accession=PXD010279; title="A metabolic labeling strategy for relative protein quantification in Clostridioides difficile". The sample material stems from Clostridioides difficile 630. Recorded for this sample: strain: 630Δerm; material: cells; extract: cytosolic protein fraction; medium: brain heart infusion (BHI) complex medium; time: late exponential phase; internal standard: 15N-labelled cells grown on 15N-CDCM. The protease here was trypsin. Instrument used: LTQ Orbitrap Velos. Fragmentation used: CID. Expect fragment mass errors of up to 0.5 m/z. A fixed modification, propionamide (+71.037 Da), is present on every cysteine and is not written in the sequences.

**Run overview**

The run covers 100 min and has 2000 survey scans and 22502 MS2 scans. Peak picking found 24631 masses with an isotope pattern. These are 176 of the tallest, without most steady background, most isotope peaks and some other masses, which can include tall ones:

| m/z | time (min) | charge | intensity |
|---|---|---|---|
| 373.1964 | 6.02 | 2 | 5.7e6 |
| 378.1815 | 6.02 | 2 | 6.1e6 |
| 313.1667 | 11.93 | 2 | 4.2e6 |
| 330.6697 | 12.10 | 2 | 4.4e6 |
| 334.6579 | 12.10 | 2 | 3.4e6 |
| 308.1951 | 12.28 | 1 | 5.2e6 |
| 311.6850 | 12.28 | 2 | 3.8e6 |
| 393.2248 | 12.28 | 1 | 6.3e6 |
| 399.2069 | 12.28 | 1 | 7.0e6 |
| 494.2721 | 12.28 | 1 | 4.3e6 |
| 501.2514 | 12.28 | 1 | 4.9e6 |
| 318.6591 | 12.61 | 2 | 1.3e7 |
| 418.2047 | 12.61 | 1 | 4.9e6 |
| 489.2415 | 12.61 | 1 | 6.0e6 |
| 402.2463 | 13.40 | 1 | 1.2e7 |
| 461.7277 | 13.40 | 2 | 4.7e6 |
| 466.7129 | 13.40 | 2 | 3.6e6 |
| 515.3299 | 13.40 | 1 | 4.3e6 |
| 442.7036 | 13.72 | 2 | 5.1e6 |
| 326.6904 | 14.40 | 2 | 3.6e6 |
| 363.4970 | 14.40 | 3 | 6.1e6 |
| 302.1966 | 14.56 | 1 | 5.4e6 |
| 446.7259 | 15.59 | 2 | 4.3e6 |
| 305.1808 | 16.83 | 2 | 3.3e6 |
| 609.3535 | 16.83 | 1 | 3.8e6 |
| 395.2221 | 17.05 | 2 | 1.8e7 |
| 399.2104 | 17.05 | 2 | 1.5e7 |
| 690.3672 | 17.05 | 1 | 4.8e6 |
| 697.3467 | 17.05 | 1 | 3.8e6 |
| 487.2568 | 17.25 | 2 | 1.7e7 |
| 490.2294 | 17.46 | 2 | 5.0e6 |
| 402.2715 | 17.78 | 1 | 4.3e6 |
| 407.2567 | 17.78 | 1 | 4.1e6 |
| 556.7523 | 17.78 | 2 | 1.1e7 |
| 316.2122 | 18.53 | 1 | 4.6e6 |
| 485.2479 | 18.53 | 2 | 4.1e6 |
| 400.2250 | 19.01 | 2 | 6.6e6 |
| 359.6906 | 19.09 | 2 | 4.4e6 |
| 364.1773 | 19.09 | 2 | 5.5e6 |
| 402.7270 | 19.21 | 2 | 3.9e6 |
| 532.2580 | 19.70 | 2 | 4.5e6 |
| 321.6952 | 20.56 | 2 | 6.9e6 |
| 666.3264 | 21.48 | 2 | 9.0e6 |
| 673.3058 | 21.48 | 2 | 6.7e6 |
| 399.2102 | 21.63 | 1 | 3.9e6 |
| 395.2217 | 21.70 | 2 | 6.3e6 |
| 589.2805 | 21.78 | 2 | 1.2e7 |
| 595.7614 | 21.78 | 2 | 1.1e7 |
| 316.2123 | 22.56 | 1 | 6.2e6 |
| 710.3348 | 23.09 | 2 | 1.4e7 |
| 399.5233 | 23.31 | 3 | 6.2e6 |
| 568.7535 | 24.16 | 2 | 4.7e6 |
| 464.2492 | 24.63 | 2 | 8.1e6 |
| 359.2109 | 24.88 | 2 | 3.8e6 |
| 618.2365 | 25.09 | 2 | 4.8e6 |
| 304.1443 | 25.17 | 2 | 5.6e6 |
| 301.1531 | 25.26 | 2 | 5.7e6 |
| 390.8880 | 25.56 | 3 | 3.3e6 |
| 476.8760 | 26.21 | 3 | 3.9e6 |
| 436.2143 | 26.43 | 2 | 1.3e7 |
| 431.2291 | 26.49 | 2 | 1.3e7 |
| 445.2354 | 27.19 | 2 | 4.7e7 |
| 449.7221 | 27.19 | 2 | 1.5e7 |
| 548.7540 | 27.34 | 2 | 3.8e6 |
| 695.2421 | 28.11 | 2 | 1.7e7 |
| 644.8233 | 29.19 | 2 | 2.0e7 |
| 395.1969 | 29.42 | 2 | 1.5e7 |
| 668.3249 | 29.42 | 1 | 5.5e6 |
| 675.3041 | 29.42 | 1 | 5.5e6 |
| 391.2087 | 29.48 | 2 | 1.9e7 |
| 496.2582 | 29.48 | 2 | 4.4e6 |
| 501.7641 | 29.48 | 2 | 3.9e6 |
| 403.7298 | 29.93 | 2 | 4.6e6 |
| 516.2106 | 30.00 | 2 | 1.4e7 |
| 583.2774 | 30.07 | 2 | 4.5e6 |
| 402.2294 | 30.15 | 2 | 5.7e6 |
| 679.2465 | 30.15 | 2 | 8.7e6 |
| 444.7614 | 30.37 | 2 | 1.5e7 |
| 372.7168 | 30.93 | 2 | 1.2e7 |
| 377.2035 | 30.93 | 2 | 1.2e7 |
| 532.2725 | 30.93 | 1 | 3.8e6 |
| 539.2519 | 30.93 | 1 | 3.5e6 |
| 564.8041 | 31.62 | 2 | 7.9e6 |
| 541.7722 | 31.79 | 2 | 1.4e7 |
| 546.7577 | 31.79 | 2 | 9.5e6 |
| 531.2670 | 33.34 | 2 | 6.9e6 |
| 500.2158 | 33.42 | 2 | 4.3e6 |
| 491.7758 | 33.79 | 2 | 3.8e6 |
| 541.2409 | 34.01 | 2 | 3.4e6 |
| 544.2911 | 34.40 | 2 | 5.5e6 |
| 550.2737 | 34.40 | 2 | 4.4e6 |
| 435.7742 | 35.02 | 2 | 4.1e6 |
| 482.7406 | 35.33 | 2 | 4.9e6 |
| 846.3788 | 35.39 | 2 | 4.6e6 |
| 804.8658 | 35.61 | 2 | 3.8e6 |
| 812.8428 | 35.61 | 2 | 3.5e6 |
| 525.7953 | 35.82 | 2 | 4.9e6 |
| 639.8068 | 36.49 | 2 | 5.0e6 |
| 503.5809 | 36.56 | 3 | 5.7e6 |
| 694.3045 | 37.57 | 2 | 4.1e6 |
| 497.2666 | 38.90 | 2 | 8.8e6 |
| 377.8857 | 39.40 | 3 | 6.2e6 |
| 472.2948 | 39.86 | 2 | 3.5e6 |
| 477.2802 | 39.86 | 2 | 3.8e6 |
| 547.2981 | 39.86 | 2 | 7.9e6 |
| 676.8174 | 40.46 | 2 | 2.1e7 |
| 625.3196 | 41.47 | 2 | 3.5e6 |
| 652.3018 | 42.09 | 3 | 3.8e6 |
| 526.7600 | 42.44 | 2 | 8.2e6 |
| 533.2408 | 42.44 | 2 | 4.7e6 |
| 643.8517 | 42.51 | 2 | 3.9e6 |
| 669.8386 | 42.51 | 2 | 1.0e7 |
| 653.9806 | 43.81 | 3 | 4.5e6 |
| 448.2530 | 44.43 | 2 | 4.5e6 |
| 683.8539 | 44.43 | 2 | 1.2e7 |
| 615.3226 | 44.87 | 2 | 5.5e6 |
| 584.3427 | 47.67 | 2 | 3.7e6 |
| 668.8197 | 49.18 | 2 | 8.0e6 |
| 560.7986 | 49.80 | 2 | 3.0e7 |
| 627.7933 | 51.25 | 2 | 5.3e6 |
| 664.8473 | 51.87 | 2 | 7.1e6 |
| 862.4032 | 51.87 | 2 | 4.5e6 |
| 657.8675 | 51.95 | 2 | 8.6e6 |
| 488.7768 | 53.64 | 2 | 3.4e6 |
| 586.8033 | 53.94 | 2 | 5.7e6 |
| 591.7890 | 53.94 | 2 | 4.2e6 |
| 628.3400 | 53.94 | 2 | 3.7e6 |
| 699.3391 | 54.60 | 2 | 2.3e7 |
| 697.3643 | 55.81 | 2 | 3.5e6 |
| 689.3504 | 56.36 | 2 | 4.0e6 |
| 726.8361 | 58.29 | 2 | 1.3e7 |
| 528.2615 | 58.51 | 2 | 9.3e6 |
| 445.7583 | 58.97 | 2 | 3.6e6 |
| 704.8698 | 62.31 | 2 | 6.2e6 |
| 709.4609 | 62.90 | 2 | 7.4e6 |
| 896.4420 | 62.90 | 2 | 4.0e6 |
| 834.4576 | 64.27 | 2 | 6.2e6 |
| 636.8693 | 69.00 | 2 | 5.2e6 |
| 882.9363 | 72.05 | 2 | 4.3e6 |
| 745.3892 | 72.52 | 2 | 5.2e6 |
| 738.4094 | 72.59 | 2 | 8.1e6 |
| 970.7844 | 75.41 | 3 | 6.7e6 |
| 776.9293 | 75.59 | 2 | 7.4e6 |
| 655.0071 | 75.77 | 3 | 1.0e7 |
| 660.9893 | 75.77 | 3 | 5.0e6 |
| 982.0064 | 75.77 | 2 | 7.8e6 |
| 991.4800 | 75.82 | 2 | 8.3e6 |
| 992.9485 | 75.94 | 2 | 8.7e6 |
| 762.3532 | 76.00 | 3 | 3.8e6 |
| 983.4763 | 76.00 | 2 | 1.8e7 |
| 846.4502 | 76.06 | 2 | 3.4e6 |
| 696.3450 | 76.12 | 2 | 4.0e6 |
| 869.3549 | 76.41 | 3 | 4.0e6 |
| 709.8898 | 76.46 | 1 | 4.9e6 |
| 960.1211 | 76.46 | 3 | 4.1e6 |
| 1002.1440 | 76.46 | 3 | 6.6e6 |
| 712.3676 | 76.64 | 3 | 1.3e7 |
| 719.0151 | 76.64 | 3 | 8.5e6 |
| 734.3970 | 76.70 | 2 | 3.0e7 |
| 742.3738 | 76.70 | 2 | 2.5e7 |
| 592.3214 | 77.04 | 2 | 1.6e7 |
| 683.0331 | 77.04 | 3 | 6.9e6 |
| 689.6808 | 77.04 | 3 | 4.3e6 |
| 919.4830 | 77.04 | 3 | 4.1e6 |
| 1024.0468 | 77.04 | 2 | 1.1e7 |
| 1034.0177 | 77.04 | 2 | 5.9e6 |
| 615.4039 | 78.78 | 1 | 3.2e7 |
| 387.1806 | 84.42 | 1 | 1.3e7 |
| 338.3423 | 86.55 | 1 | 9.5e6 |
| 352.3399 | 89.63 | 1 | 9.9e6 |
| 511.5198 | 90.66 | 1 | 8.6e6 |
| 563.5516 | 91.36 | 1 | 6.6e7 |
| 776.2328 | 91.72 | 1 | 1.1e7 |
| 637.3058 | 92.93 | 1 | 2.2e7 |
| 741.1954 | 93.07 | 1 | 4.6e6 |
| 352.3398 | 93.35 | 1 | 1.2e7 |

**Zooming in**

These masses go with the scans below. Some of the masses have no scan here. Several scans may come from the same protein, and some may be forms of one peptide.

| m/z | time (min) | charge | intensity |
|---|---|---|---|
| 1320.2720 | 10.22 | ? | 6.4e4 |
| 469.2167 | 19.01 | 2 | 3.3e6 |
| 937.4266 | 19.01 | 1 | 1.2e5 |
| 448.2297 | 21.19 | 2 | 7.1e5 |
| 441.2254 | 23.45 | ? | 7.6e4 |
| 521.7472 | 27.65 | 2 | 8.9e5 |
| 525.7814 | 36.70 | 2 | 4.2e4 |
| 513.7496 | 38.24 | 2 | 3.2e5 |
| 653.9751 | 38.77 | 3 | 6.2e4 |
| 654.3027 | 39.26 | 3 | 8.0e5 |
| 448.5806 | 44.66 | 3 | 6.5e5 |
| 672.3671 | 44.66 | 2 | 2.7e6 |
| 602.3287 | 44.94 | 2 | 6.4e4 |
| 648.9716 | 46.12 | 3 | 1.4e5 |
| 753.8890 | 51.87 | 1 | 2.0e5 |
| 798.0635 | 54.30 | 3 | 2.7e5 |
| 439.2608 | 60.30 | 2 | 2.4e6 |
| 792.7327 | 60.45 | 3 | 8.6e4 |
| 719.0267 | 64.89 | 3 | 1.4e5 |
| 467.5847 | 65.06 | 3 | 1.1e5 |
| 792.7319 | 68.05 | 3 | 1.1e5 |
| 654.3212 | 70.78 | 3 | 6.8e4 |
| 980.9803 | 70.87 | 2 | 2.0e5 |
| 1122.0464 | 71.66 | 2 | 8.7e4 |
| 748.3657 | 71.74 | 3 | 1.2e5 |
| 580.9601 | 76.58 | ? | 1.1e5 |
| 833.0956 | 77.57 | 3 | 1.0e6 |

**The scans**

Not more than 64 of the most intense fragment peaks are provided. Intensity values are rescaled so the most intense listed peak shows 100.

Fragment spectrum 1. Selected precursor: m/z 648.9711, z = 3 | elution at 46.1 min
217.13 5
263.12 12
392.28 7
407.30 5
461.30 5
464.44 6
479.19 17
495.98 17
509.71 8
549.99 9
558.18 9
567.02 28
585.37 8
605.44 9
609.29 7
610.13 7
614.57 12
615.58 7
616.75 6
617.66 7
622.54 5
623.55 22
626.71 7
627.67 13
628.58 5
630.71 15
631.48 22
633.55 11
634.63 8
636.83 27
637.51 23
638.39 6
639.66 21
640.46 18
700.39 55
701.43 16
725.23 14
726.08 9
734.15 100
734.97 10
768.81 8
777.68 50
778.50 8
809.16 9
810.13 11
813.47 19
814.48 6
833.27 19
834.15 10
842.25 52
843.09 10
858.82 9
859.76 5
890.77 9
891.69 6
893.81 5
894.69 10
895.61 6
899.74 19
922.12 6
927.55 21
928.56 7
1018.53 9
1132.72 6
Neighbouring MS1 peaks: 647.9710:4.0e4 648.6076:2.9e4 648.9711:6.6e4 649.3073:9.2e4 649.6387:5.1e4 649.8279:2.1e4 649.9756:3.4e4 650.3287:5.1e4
Sequences that fit:
* FDESPTNKVNIN[+0.9840]GSYMK, probability 98%
From: Inositol-5'-monophosphate dehydrogenase (IMP dehydrogenase) (IMPDH) (IMPD) (guaB, Q185K9)
Fragment matches:
585.37 y5
700.39 y6 +N[+0.9840]
813.47 y7 +I
407.30 y7++
927.55 y8 +N
464.44 y8++
734.15 y13++
777.68 y14++ +S
842.25 y15++ +E
899.74 y16++ +D
263.12 b2 +FD
392.28 b3 +E
479.19 b4 +S
1018.53 b9
1132.72 b10 +N
567.02 b10++
623.55 b11++ +I
461.30 b4-H2O
614.57 b11-H2O++
701.43 y6 isotope
814.48 y7 isotope
928.56 y8 isotope

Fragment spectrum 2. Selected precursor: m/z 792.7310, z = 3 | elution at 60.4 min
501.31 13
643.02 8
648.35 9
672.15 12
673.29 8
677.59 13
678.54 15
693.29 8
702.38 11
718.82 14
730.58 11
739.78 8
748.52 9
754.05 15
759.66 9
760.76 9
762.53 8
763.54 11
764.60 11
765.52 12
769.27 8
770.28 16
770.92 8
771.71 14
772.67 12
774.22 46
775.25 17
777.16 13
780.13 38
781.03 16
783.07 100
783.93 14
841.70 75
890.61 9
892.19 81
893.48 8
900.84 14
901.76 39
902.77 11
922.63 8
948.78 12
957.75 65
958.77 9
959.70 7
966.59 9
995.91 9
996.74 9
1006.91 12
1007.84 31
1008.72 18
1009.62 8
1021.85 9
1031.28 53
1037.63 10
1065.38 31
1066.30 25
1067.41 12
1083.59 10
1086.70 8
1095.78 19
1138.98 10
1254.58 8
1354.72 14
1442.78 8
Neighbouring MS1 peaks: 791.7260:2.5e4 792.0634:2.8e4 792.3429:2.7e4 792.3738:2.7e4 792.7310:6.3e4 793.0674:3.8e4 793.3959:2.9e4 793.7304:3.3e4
Sequences that fit:
* VSEFMTPM[+15.9949]SSIVYANKDVTLK, probability 90%
From: Inositol-5'-monophosphate dehydrogenase (IMP dehydrogenase) (IMPDH) (IMPD) (guaB, Q185K9)
Fragment matches:
841.70 y15++
892.19 y16++ +T
957.75 y17++ +M
1031.28 y18++ +F
1095.78 y19++ +E
1138.98 y20++ +S
780.13 b14++
901.76 b16++ +NK
774.22 b7-H2O
775.25 b7-H2O isotope

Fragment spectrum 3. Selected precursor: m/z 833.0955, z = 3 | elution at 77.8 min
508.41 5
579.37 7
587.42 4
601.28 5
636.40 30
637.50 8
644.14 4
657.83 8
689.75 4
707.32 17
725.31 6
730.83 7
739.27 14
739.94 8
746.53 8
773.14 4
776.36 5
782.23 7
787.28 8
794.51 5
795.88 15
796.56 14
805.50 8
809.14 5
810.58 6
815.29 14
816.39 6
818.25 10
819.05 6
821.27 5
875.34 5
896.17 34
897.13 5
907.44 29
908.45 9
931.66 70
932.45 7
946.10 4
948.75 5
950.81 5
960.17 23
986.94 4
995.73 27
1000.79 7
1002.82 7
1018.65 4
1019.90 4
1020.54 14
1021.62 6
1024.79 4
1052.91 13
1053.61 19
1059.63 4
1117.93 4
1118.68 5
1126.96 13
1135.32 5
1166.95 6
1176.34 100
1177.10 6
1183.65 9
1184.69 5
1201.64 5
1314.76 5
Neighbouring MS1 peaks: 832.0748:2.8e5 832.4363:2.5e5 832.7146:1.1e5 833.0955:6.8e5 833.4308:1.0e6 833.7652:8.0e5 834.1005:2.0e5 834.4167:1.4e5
Sequences that fit:
* VGAGNVVDREGFLYLAEAGADFVK, probability 99%
From: Inositol-5'-monophosphate dehydrogenase (IMP dehydrogenase) (IMPDH) (IMPD) (guaB, Q185K9)
Fragment matches:
508.41 y4
636.40 y6 +GA
707.32 y7 +A
907.44 y9 +AE
1020.54 y10 +L
1183.65 y11 +Y
815.29 y15++
1201.64 b12
601.28 b12++
1314.76 b13 +L
657.83 b13++
739.27 b14++ +Y
795.88 b15++ +L
896.17 b17++ +AE
931.66 b18++ +A
960.17 b19++ +G
995.73 b20++ +A
1052.91 b21++ +D
1176.34 b23++ +FV
637.50 y6 isotope
908.45 y9 isotope
1021.62 y10 isotope
1184.69 y11 isotope

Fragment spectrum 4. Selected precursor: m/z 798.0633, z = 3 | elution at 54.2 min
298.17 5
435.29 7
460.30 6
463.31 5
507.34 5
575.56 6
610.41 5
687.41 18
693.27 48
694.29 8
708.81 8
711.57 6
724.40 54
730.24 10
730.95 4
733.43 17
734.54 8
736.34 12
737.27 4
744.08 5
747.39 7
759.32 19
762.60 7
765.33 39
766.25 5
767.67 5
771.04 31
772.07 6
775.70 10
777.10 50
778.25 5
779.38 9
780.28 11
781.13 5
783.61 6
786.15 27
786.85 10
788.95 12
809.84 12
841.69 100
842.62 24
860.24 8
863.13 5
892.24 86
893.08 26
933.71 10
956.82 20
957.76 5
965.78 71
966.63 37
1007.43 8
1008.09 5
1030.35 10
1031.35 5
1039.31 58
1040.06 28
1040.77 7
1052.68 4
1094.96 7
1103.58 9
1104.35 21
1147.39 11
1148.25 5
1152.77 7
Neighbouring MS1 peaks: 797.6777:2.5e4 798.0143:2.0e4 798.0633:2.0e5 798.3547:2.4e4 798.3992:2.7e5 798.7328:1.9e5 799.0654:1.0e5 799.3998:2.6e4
Relative to scan 2, the neutral mass is about 16.00 Da heavier. The peaks in common include that scan's y15++ and y16++. Moved by the same mass, divided by the ion's charge: scan 2's y17++ to 965.78, y18++ to 1039.31, y19++ to 1103.58, y20++ to 1147.39.
Sequences that fit:
* VSEFM[+15.9949]TPM[+15.9949]SSIVYANKDVTLK, probability 90%
From: Inositol-5'-monophosphate dehydrogenase (IMP dehydrogenase) (IMPDH) (IMPD) (guaB, Q185K9)
Fragment matches:
460.30 y4
841.69 y15++
892.24 y16++ +T
965.78 y17++ +M[+15.9949]
1039.31 y18++ +F
1103.58 y19++ +E
736.34 y19+++
1147.39 y20++ +S
765.33 y20+++
463.31 b4
610.41 b5 +M[+15.9949]
298.17 b3-H2O
779.38 b14-H2O++
1007.43 b18-H2O++
693.27 y18+++ or b6-H2O

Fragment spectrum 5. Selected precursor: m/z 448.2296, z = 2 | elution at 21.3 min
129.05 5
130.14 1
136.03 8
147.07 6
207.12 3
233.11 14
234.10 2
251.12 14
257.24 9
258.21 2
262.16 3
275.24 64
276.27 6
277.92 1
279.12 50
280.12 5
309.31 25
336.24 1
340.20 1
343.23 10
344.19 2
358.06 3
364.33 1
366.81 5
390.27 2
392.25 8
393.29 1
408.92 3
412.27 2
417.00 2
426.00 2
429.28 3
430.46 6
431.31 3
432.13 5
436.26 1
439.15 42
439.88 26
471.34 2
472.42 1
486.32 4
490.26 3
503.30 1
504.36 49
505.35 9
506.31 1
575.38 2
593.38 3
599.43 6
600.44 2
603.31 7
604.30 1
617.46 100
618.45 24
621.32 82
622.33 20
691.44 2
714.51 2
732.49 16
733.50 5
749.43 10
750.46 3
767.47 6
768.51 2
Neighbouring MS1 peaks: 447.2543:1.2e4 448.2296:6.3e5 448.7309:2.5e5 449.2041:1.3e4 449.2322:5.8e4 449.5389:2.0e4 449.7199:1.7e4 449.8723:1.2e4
Sequences that fit:
* YDLGGDKK, probability 99%
From: Inositol-5'-monophosphate dehydrogenase (IMP dehydrogenase) (IMPDH) (IMPD) (guaB, Q185K9)
Fragment matches:
147.07 y1 +K
275.24 y2 +K
390.27 y3 +D
504.36 y5 +GG
617.46 y6 +L
309.31 y6++
732.49 y7 +D
279.12 b2 +YD
392.25 b3 +L
621.32 b6 +GGD
749.43 b7 +K
257.24 y2-H2O
429.28 y4-H2O
486.32 y5-H2O
599.43 y6-H2O
714.51 y7-H2O
603.31 b6-H2O
251.12 a2
439.15 prec-H2O++
393.29 b3 isotope
505.35 y5 isotope
604.30 b6-H2O isotope
618.45 y6 isotope
622.33 b6 isotope
733.50 y7 isotope
750.46 b7 isotope

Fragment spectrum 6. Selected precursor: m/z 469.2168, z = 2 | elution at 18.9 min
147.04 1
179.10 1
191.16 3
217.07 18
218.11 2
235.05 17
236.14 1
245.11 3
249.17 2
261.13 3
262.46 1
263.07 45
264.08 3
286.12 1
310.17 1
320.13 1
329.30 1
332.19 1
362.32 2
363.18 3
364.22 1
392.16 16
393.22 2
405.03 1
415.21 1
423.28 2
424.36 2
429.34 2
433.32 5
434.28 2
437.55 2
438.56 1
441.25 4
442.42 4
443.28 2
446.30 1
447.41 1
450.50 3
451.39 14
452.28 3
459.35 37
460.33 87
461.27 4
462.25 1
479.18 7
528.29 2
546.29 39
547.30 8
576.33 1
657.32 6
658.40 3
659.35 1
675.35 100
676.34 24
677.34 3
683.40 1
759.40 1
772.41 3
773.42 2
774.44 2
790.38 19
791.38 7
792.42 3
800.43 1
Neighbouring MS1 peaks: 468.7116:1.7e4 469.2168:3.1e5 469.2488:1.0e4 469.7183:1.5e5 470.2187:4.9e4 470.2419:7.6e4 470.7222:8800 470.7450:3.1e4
Compared with scan 1, this peptide measures about 1007.47 Da lighter. Shared peaks include scan 1's b2, b3 and b4.
Sequences that fit:
* FDESPTNK, probability 99%
From: Inositol-5'-monophosphate dehydrogenase (IMP dehydrogenase) (IMPDH) (IMPD) (guaB, Q185K9)
Fragment matches:
261.13 y2 +NK
459.35 y4 +PT
546.29 y5 +S
675.35 y6 +E
790.38 y7 +D
263.07 b2 +FD
392.16 b3 +E
479.18 b4 +S
677.34 b6 +PT
791.38 b7 +N
441.25 y4-H2O
657.32 y6-H2O
772.41 y7-H2O
245.11 b2-H2O
235.05 a2
460.33 prec-H2O++
393.22 b3 isotope
547.30 y5 isotope
676.34 y6 isotope
792.42 b7 isotope

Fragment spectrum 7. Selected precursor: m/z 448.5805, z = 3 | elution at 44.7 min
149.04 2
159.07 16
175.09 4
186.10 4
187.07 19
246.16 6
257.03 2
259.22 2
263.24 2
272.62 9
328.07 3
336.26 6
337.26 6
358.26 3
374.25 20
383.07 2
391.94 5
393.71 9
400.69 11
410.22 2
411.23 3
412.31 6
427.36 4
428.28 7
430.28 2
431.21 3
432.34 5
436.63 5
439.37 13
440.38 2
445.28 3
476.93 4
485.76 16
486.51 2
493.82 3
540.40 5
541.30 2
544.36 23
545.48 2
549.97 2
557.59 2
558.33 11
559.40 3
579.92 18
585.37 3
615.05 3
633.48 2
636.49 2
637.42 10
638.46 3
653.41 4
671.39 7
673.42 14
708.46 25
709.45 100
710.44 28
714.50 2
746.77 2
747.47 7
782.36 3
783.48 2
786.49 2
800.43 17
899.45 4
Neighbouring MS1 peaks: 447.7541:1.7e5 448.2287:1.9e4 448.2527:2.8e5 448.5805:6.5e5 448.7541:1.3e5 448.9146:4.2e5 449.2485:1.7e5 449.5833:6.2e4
Sequences that fit:
* GQATSIIEVAQAR, probability 99%
From: Inositol-5'-monophosphate dehydrogenase (IMP dehydrogenase) (IMPDH) (IMPD) (guaB, Q185K9)
Fragment matches:
175.09 y1 +R
246.16 y2 +A
374.25 y3 +Q
544.36 y5 +VA
272.62 y5++
673.42 y6 +E
337.26 y6++
786.49 y7 +I
393.71 y7++
493.82 y9++ +SI
579.92 y11++ +AT
186.10 b2 +GQ
358.26 b4 +AT
558.33 b6 +SI
671.39 b7 +I
336.26 b7++
800.43 b8 +E
400.69 b8++
485.76 b10++ +VA
549.97 b11++ +Q
585.37 b12++ +A
653.41 b7-H2O
545.48 y5 isotope
559.40 b6 isotope

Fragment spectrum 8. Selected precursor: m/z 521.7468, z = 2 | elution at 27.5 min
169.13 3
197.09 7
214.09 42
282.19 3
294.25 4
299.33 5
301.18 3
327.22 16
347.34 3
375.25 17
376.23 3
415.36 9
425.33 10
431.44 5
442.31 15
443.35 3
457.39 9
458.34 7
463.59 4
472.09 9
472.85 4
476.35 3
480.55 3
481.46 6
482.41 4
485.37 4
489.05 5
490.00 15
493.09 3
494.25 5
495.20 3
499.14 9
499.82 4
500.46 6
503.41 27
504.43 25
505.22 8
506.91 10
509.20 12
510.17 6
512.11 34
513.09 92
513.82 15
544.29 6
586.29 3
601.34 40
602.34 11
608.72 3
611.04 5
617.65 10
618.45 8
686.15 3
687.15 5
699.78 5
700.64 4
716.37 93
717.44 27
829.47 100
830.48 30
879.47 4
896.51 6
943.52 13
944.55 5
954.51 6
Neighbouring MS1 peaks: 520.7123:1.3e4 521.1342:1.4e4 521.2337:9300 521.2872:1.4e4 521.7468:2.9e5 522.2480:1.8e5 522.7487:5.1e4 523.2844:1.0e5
Sequences that fit:
* VNIN[+0.9840]GSYM[+15.9949]K, probability 99%
From: Inositol-5'-monophosphate dehydrogenase (IMP dehydrogenase) (IMPDH) (IMPD) (guaB, Q185K9)
Fragment matches:
294.25 y2 +M[+15.9949]K
457.39 y3 +Y
544.29 y4 +S
601.34 y5 +G
301.18 y5++
716.37 y6 +N[+0.9840]
829.47 y7 +I
415.36 y7++
943.52 y8 +N
214.09 b2 +VN
327.22 b3 +I
442.31 b4 +N[+0.9840]
586.29 b6 +GS
896.51 b8 +YM[+15.9949]
197.09 b2-NH3
425.33 b4-NH3
879.47 b8-NH3
299.33 a3
513.09 prec-H2O++
443.35 b4 isotope
602.34 y5 isotope
717.44 y6 isotope
830.48 y7 isotope
944.55 y8 isotope

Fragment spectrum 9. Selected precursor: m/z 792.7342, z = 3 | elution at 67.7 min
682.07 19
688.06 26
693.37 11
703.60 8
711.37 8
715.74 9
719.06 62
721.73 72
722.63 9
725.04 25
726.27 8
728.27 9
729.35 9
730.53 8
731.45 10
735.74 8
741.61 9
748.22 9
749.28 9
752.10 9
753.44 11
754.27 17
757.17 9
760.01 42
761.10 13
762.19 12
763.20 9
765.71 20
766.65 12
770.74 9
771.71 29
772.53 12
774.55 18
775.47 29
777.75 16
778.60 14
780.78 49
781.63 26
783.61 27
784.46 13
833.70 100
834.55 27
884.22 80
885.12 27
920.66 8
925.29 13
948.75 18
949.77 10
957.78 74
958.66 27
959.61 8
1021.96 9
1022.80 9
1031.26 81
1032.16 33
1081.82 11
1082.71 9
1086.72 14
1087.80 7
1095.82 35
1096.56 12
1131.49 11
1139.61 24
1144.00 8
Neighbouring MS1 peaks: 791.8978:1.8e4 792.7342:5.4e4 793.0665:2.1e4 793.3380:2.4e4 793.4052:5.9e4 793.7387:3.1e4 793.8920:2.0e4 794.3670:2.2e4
Same precursor as scan 2, but 7 min later. A modification may sit on another residue here, which would move the fragments between the two sites. Shared peaks include scan 2's y17++, y18++ and y19++.
Sequences that fit:
* VSEFM[+15.9949]TPMSSIVYANKDVTLK, probability 90%
From: Inositol-5'-monophosphate dehydrogenase (IMP dehydrogenase) (IMPDH) (IMPD) (guaB, Q185K9)
Fragment matches:
703.60 y6
833.70 y15++
884.22 y16++ +T
957.78 y17++ +M[+15.9949]
1031.26 y18++ +F
1095.82 y19++ +E
760.01 y20+++ +S
711.37 b6
780.78 b14++
735.74 b13-H2O++

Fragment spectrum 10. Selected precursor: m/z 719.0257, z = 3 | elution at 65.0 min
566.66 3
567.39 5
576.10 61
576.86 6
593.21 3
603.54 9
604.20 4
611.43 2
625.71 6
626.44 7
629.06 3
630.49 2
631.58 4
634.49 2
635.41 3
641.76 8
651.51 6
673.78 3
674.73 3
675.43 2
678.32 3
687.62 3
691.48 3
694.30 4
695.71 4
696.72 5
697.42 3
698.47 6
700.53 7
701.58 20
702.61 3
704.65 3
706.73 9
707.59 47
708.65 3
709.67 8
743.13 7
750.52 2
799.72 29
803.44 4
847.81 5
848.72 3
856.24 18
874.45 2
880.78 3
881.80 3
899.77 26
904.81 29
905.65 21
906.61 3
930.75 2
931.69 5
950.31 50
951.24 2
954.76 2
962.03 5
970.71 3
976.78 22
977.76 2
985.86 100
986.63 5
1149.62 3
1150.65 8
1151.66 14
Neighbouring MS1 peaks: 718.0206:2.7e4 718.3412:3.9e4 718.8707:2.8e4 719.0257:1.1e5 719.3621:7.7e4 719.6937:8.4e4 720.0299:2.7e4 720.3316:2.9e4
Compared with scan 7, this peptide measures about 811.34 Da heavier. Shifted by that mass, divided by the ion's charge: that scan's y7++ to 799.72 (y13++ here), y9++ to 899.77 (y15++ here), y11++ to 985.86 (y17++ here).
Sequences that fit:
* GQATSIIEVAQARDEYFEK, probability 99%
From: Inositol-5'-monophosphate dehydrogenase (IMP dehydrogenase) (IMPDH) (IMPD) (guaB, Q185K9)
Fragment matches:
799.72 y13++
856.24 y14++ +I
899.77 y15++ +S
950.31 y16++ +T
985.86 y17++ +A
976.78 y17-H2O++
1151.66 b12-H2O

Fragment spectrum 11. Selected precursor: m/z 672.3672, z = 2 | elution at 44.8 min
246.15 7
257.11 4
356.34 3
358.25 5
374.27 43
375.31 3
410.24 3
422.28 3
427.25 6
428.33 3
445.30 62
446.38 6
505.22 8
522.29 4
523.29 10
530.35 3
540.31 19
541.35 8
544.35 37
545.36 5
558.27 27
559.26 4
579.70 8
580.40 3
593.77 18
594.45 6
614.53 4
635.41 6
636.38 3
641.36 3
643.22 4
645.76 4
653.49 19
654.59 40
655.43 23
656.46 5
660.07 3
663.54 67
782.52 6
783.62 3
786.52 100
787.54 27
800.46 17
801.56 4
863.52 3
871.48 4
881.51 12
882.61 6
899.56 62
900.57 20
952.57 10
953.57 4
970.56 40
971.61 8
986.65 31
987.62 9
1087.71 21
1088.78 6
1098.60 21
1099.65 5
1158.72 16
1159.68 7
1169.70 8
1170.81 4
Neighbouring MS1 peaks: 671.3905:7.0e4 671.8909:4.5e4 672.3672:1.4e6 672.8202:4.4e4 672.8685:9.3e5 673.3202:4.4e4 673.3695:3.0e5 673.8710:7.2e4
Same neutral mass as scan 7, in a different charge state and at about the same time. Recurring here: scan 7's b4, b6, b8, y2, y3, y5 and y7.
Sequences that fit:
* GQATSIIEVAQAR, probability 99%
From: Inositol-5'-monophosphate dehydrogenase (IMP dehydrogenase) (IMPDH) (IMPD) (guaB, Q185K9)
Fragment matches:
246.15 y2 +AR
374.27 y3 +Q
544.35 y5 +VA
786.52 y7 +IE
899.56 y8 +I
986.65 y9 +S
1087.71 y10 +T
1158.72 y11 +A
257.11 b3 +GQA
358.25 b4 +T
558.27 b6 +SI
800.46 b8 +IE
970.56 b10 +VA
1098.60 b11 +Q
1169.70 b12 +A
356.34 y3-H2O
540.31 b6-H2O
653.49 b7-H2O
782.52 b8-H2O
881.51 b9-H2O
952.57 b10-H2O
530.35 a6
445.30 y4 or b5
663.54 prec-H2O++
375.31 y3 isotope
545.36 y5 isotope
559.26 b6 isotope
783.62 b8-H2O isotope
787.54 y7 isotope
801.56 b8 isotope
900.57 y8 isotope
971.61 b10 isotope
987.62 y9 isotope
1088.78 y10 isotope
1099.65 b11 isotope
1159.68 y11 isotope
1170.81 b12 isotope

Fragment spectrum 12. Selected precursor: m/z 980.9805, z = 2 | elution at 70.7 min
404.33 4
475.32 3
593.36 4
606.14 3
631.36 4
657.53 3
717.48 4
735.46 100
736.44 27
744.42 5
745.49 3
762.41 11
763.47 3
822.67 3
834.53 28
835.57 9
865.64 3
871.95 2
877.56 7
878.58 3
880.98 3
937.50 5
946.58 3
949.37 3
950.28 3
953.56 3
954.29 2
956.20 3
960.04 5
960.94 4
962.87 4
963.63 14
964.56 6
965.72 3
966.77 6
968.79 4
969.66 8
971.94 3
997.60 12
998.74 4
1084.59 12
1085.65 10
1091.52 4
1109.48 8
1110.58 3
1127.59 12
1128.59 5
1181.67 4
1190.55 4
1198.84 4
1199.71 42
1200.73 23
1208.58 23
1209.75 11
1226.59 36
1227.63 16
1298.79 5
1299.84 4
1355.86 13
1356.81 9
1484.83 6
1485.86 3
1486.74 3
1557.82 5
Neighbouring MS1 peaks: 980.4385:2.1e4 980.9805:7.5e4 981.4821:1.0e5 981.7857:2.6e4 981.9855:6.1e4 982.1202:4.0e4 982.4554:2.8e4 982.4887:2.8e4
Sequences that fit:
* LSFEEGVDSYVPYAGSLK, probability 99%
From: Inositol-5'-monophosphate dehydrogenase (IMP dehydrogenase) (IMPDH) (IMPD) (guaB, Q185K9)
Fragment matches:
404.33 y4
475.32 y5 +A
735.46 y7 +PY
834.53 y8 +V
997.60 y9 +Y
1084.59 y10 +S
1199.71 y11 +D
1298.79 y12 +V
1355.86 y13 +G
1484.83 y14 +E
880.98 y16++ +FE
762.41 b7
877.56 b8 +D
964.56 b9 +S
1127.59 b10 +Y
1226.59 b11 +V
1486.74 b13 +PY
1557.82 b14 +A
717.48 y7-H2O
1181.67 y11-H2O
744.42 b7-H2O
946.58 b9-H2O
1109.48 b10-H2O
1208.58 b11-H2O
736.44 y7 isotope
745.49 b7-H2O isotope
763.47 b7 isotope
835.57 y8 isotope
878.58 b8 isotope
965.72 b9 isotope
998.74 y9 isotope
1085.65 y10 isotope
1110.58 b10-H2O isotope
1128.59 b10 isotope
1200.73 y11 isotope
1209.75 b11-H2O isotope
1227.63 b11 isotope
1299.84 y12 isotope
1356.81 y13 isotope
1485.86 y14 isotope

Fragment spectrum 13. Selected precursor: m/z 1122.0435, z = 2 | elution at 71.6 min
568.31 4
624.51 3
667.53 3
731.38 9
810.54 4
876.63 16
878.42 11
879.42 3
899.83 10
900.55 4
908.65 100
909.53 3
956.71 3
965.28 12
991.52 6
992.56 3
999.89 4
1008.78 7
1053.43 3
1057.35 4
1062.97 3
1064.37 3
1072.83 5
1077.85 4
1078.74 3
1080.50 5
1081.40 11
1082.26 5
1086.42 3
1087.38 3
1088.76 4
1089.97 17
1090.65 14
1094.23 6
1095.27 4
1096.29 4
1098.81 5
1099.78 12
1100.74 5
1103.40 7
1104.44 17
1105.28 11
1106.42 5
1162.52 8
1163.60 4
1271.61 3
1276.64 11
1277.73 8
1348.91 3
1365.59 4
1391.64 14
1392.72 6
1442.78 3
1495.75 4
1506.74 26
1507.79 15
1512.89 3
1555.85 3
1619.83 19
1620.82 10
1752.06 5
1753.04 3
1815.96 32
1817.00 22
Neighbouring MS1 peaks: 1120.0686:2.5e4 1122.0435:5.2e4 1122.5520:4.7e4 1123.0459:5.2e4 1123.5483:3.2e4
Sequences that fit:
* LNSLPVLDDNGNLM[+15.9949]YM[+15.9949]VFR, probability 99%
From: Inositol-5'-monophosphate dehydrogenase (IMP dehydrogenase) (IMPDH) (IMPD) (guaB, Q185K9)
Fragment matches:
568.31 y4
731.38 y5 +Y
878.42 y6 +M[+15.9949]
991.52 y7 +L
1162.52 y9 +GN
1276.64 y10 +N
1391.64 y11 +D
1506.74 y12 +D
1619.83 y13 +L
810.54 y13++
1815.96 y15 +PV
908.65 y15++
965.28 y16++ +L
624.51 b6
1081.40 b10
1365.59 b13 +GNL
1512.89 b14 +M[+15.9949]
1495.75 b14-NH3
879.42 y6 isotope
992.56 y7 isotope
1082.26 b10 isotope
1163.60 y9 isotope
1277.73 y10 isotope
1392.72 y11 isotope
1507.79 y12 isotope
1620.82 y13 isotope
1817.00 y15 isotope

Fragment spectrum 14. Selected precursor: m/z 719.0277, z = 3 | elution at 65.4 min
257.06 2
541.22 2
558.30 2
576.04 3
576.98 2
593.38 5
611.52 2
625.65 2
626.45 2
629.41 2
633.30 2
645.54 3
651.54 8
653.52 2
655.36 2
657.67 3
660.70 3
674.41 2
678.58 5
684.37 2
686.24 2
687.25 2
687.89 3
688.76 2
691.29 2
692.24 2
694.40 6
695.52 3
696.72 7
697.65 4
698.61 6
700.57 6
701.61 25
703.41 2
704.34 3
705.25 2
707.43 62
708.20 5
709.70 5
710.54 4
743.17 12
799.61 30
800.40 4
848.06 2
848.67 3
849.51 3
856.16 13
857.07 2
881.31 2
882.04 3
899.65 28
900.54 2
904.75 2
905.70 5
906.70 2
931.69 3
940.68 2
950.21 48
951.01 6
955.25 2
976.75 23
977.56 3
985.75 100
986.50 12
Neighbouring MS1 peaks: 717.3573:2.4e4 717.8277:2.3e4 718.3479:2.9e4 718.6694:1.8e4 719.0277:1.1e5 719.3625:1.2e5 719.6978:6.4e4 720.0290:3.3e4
Same precursor as scan 10 and at about the same time. Shared peaks include that scan's y13++, y14++, y16++ and y17++.
Sequences that fit:
* GQATSIIEVAQARDEYFEK, probability 99%
From: Inositol-5'-monophosphate dehydrogenase (IMP dehydrogenase) (IMPDH) (IMPD) (guaB, Q185K9)
Fragment matches:
593.38 y9++
678.58 y11++ +VA
743.17 y12++ +E
799.61 y13++ +I
856.16 y14++ +I
950.21 y16++ +TS
985.75 y17++ +A
558.30 b6
976.75 y17-H2O++
899.65 y15++ or b9

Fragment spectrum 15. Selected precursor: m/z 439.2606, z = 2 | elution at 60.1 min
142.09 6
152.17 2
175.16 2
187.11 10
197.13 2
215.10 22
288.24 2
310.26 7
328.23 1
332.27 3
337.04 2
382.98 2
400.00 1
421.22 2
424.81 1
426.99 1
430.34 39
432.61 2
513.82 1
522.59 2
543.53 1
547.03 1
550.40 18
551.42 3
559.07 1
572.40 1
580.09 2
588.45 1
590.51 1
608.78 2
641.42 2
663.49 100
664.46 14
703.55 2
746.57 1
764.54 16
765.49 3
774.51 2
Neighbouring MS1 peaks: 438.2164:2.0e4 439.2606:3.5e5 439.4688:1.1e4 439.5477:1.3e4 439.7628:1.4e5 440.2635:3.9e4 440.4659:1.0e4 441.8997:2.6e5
Sequences that fit:
* ITLDFIR, probability 99%
From: Inositol-5'-monophosphate dehydrogenase (IMP dehydrogenase) (IMPDH) (IMPD) (guaB, Q185K9)
Fragment matches:
175.16 y1 +R
288.24 y2 +I
550.40 y4 +DF
663.49 y5 +L
332.27 y5++
764.54 y6 +T
215.10 b2 +IT
703.55 b6
310.26 b3-H2O
187.11 a2
430.34 prec-H2O++
551.42 y4 isotope
664.46 y5 isotope
765.49 y6 isotope

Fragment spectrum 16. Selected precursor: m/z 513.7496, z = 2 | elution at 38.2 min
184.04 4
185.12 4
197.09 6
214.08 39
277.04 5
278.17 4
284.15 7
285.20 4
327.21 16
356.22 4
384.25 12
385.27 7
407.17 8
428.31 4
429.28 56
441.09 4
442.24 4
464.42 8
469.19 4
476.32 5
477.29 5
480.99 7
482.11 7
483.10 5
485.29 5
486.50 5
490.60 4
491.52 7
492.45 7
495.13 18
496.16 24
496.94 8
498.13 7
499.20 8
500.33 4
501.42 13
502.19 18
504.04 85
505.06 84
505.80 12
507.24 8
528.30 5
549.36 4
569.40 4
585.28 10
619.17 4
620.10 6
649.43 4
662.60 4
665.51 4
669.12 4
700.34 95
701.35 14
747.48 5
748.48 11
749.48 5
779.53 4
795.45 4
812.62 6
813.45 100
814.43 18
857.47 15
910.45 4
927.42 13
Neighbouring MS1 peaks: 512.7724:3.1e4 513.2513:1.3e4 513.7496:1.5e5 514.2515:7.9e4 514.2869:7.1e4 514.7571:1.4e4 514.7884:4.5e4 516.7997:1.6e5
Against scan 8, the neutral mass is about 15.99 Da lighter. Recurring here: scan 8's b2, b3 and b4. Moved by the same mass: scan 8's y2 to 278.17, y4 to 528.30, y5 to 585.28, y6 to 700.34, y7 to 813.45.
Sequences that fit:
* VNIN[+0.9840]GSYMK, probability 99%
From: Inositol-5'-monophosphate dehydrogenase (IMP dehydrogenase) (IMPDH) (IMPD) (guaB, Q185K9)
Fragment matches:
278.17 y2 +MK
528.30 y4 +SY
585.28 y5 +G
700.34 y6 +N[+0.9840]
813.45 y7 +I
407.17 y7++
927.42 y8 +N
464.42 y8++
214.08 b2 +VN
327.21 b3 +I
442.24 b4 +N[+0.9840]
499.20 b5 +G
795.45 y7-H2O
910.45 y8-NH3
197.09 b2-NH3
701.35 y6 isotope
814.43 y7 isotope

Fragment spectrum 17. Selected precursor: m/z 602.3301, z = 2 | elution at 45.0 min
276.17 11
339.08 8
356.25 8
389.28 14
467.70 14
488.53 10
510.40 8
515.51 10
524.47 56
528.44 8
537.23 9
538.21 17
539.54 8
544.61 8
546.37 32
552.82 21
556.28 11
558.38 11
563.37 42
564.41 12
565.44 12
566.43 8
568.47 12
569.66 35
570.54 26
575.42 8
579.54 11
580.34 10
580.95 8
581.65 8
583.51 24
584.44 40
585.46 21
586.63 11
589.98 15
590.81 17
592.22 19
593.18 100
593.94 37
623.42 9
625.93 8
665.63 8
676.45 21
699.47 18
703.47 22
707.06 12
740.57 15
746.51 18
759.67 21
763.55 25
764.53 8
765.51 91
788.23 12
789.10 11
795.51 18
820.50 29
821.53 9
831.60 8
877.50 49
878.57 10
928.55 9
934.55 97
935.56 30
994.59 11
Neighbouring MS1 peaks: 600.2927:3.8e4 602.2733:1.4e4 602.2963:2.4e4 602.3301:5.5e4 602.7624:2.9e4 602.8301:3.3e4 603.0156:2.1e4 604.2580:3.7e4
Sequences that fit:
* VGIGGGSICITR, probability 99%
From: Inositol-5'-monophosphate dehydrogenase (IMP dehydrogenase) (IMPDH) (IMPD) (guaB, Q185K9)
Fragment matches:
276.17 y2 +TR
389.28 y3 +I
563.37 y4 +C
676.45 y5 +I
763.55 y6 +S
820.50 y7 +G
877.50 y8 +G
934.55 y9 +G
524.47 y10++ +I
552.82 y11++ +G
528.44 b7
928.55 b10 +ICI
546.37 y4-NH3
510.40 b7-H2O
623.42 b8-H2O
356.25 a5
593.18 prec-H2O++
564.41 y4 isotope
764.53 y6 isotope
821.53 y7 isotope
878.57 y8 isotope
935.56 y9 isotope

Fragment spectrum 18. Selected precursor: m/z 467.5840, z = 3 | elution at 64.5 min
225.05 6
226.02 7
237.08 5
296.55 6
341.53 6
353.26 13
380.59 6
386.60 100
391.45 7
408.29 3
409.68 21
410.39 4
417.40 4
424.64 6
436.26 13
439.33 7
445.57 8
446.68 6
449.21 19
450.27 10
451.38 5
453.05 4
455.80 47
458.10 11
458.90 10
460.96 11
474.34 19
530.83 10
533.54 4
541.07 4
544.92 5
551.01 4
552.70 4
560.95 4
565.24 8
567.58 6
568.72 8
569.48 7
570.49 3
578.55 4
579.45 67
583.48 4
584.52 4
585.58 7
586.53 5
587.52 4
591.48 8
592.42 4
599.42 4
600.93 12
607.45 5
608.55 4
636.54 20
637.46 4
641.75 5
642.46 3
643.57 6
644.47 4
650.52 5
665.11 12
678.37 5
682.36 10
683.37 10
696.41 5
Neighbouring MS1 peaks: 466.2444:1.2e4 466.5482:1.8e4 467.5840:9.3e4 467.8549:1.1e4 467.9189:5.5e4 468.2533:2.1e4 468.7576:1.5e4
Sequences that fit:
* ENPLELLDSSKR, probability 99%
From: Inositol-5'-monophosphate dehydrogenase (IMP dehydrogenase) (IMPDH) (IMPD) (guaB, Q185K9)
Fragment matches:
353.26 y6++
409.68 y7++ +L
474.34 y8++ +E
530.83 y9++ +L
579.45 y10++ +P
386.60 y10+++
636.54 y11++ +N
696.41 b6
436.26 b4-H2O
565.24 b5-H2O

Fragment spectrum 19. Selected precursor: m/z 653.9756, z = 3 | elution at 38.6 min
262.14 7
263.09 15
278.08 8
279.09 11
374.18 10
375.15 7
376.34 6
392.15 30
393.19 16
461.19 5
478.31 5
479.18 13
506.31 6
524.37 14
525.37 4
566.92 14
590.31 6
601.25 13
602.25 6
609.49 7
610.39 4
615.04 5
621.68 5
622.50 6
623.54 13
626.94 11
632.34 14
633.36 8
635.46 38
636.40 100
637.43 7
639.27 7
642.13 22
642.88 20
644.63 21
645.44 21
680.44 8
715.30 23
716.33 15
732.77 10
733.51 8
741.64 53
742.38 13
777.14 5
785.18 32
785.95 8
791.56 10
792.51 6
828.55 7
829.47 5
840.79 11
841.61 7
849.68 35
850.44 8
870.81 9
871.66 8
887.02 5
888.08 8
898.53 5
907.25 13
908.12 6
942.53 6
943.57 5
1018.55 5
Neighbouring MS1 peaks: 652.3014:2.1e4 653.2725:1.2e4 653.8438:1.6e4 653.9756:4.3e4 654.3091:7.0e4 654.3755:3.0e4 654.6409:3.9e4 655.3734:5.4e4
Against scan 1, this peptide measures about 15.01 Da heavier. The peaks in common include that scan's b2, b3, b4, b9 and b11++. Moved by the same mass, divided by the ion's charge: scan 1's y6 to 715.30, y8 to 942.53, y13++ to 741.64, y14++ to 785.18, y15++ to 849.68.
Sequences that fit:
* FDESPTNKVNINGSYM[+15.9949]K, probability 99%
From: Inositol-5'-monophosphate dehydrogenase (IMP dehydrogenase) (IMPDH) (IMPD) (guaB, Q185K9)
Fragment matches:
601.25 y5
715.30 y6 +N
942.53 y8 +NI
642.13 y11++ +NKV
741.64 y13++ +PT
785.18 y14++ +S
849.68 y15++ +E
263.09 b2 +FD
392.15 b3 +E
479.18 b4 +S
1018.55 b9
623.54 b11++ +NI
680.44 b12++ +N
374.18 b3-H2O
461.19 b4-H2O
566.92 b10++ or y15+++
907.25 y16++ or b16++
602.25 y5 isotope

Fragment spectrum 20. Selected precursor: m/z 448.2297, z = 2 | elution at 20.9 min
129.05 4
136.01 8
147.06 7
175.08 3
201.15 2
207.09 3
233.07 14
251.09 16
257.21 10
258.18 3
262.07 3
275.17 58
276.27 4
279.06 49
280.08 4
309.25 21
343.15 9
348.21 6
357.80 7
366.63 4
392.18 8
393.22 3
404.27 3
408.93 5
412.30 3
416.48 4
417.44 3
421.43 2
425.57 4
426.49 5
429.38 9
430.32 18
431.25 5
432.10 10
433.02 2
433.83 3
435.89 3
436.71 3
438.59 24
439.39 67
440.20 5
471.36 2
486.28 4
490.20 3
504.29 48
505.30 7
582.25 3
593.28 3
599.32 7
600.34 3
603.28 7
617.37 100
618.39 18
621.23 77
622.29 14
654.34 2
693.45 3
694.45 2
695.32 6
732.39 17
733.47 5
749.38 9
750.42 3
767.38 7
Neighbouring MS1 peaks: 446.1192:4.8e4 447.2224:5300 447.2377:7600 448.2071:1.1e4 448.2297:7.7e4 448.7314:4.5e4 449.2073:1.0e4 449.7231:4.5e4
Same precursor as scan 5 and at about the same time. The peaks in common include scan 5's b6, b7, y1, y2, y5, y6, y6++ and y7.
Sequences that fit:
* YDLGGDKK, probability 99%
From: Inositol-5'-monophosphate dehydrogenase (IMP dehydrogenase) (IMPDH) (IMPD) (guaB, Q185K9)
Fragment matches:
147.06 y1 +K
275.17 y2 +K
504.29 y5 +GGD
617.37 y6 +L
309.25 y6++
732.39 y7 +D
279.06 b2 +YD
392.18 b3 +L
621.23 b6 +GGD
749.38 b7 +K
257.21 y2-H2O
430.32 y4-NH3
486.28 y5-H2O
599.32 y6-H2O
603.28 b6-H2O
251.09 a2
593.28 a6
439.39 prec-H2O++
393.22 b3 isotope
505.30 y5 isotope
618.39 y6 isotope
622.29 b6 isotope
733.47 y7 isotope
750.42 b7 isotope

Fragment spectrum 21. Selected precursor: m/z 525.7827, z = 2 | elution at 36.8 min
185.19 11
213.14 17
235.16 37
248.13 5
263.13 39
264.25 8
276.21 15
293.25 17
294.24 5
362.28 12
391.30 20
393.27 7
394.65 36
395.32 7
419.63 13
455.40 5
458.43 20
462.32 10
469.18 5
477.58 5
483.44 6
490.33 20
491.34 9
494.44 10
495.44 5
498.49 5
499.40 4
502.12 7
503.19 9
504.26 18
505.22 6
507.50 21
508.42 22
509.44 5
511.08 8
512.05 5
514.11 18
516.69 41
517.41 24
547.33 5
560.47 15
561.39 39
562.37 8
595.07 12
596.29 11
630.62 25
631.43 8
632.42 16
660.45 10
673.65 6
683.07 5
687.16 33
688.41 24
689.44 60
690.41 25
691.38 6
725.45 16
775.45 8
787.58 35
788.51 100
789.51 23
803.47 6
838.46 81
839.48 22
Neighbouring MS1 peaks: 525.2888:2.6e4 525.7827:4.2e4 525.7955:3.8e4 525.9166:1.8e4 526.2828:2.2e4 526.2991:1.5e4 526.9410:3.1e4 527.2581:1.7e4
Sequences that fit:
* YVVGAGIN[+0.9840]TR, probability 99%
From: Inositol-5'-monophosphate dehydrogenase (IMP dehydrogenase) (IMPDH) (IMPD) (guaB, Q185K9)
Fragment matches:
276.21 y2 +TR
391.30 y3 +N[+0.9840]
504.26 y4 +I
561.39 y5 +G
632.42 y6 +A
689.44 y7 +G
788.51 y8 +V
394.65 y8++
263.13 b2 +YV
362.28 b3 +V
490.33 b5 +GA
547.33 b6 +G
660.45 b7 +I
775.45 b8 +N[+0.9840]
235.16 a2
462.32 a5
516.69 prec-H2O++
505.22 y4 isotope
562.37 y5 isotope
690.41 y7 isotope
789.51 y8 isotope

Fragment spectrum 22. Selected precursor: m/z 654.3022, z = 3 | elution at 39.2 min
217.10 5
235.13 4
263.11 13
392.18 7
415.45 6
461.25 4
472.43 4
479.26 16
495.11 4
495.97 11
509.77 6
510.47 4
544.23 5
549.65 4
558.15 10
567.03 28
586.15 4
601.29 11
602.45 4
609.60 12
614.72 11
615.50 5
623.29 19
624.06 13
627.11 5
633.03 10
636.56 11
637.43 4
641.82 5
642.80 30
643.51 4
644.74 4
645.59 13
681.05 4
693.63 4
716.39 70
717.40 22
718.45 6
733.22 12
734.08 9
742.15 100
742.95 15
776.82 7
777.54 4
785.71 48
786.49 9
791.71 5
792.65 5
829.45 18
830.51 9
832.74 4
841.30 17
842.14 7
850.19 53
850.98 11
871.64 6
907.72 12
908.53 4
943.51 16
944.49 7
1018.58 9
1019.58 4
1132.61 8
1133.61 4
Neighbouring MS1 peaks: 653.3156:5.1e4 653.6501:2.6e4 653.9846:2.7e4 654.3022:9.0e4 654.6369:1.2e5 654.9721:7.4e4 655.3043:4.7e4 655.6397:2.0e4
Against scan 19, this peptide measures about 0.98 Da heavier. Recurring here: scan 19's b2, b3, b4, b9, b11++ and y5.
Sequences that fit:
* FDESPTNKVNIN[+0.9840]GSYM[+15.9949]K, probability 99%
From: Inositol-5'-monophosphate dehydrogenase (IMP dehydrogenase) (IMPDH) (IMPD) (guaB, Q185K9)
Fragment matches:
544.23 y4
601.29 y5 +G
716.39 y6 +N[+0.9840]
829.45 y7 +I
415.45 y7++
943.51 y8 +N
472.43 y8++
642.80 y11++ +NKV
693.63 y12++ +T
742.15 y13++ +P
785.71 y14++ +S
850.19 y15++ +E
907.72 y16++ +D
263.11 b2 +FD
392.18 b3 +E
479.26 b4 +S
1018.58 b9
509.77 b9++
1132.61 b10 +N
567.03 b10++
623.29 b11++ +I
681.05 b12++ +N[+0.9840]
461.25 b4-H2O
235.13 a2
602.45 y5 isotope
717.40 y6 isotope
830.51 y7 isotope
944.49 y8 isotope
1019.58 b9 isotope
1133.61 b10 isotope

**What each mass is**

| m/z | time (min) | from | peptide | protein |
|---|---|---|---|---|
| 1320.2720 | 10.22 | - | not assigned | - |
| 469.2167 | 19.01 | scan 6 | FDESPTNK | guaB |
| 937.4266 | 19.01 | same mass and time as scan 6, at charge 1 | FDESPTNK | guaB |
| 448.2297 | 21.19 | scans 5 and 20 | YDLGGDKK | guaB |
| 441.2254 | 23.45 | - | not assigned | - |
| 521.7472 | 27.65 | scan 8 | VNIN[+0.9840]GSYM[+15.9949]K | guaB |
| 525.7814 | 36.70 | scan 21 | YVVGAGIN[+0.9840]TR | guaB |
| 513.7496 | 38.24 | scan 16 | VNIN[+0.9840]GSYMK | guaB |
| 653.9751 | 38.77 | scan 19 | FDESPTNKVNINGSYM[+15.9949]K | guaB |
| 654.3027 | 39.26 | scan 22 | FDESPTNKVNIN[+0.9840]GSYM[+15.9949]K | guaB |
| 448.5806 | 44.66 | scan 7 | GQATSIIEVAQAR | guaB |
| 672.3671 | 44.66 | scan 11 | GQATSIIEVAQAR | guaB |
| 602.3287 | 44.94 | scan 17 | VGIGGGSICITR | guaB |
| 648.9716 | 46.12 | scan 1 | FDESPTNKVNIN[+0.9840]GSYMK | guaB |
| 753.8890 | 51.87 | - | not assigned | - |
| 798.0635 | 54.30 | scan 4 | VSEFM[+15.9949]TPM[+15.9949]SSIVYANKDVTLK | guaB |
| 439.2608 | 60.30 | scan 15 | ITLDFIR | guaB |
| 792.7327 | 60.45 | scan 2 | VSEFMTPM[+15.9949]SSIVYANKDVTLK | guaB |
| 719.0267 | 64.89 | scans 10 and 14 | GQATSIIEVAQARDEYFEK | guaB |
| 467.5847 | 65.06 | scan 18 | ENPLELLDSSKR | guaB |
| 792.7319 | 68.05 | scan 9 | VSEFM[+15.9949]TPMSSIVYANKDVTLK | guaB |
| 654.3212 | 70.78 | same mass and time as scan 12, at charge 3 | LSFEEGVDSYVPYAGSLK | guaB |
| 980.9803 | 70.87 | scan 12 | LSFEEGVDSYVPYAGSLK | guaB |
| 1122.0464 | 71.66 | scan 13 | LNSLPVLDDNGNLM[+15.9949]YM[+15.9949]VFR | guaB |
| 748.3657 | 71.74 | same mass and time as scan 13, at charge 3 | LNSLPVLDDNGNLM[+15.9949]YM[+15.9949]VFR | guaB |
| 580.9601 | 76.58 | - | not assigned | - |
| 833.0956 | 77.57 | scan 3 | VGAGNVVDREGFLYLAEAGADFVK | guaB |

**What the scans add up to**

- Scans 1, 2, 3, 4, 5, 6, 7, 8, 9, 10, 11, 12, 13, 14, 15, 16, 17, 18, 19, 20, 21 and 22: 14 peptides of Inositol-5'-monophosphate dehydrogenase (IMP dehydrogenase) (IMPDH) (IMPD) (guaB, Q185K9). These scans cover residues 163-183, 194-212, 220-241, 272-278, 287-322, 330-348, 387-403 and 419-444 of its 499 residues.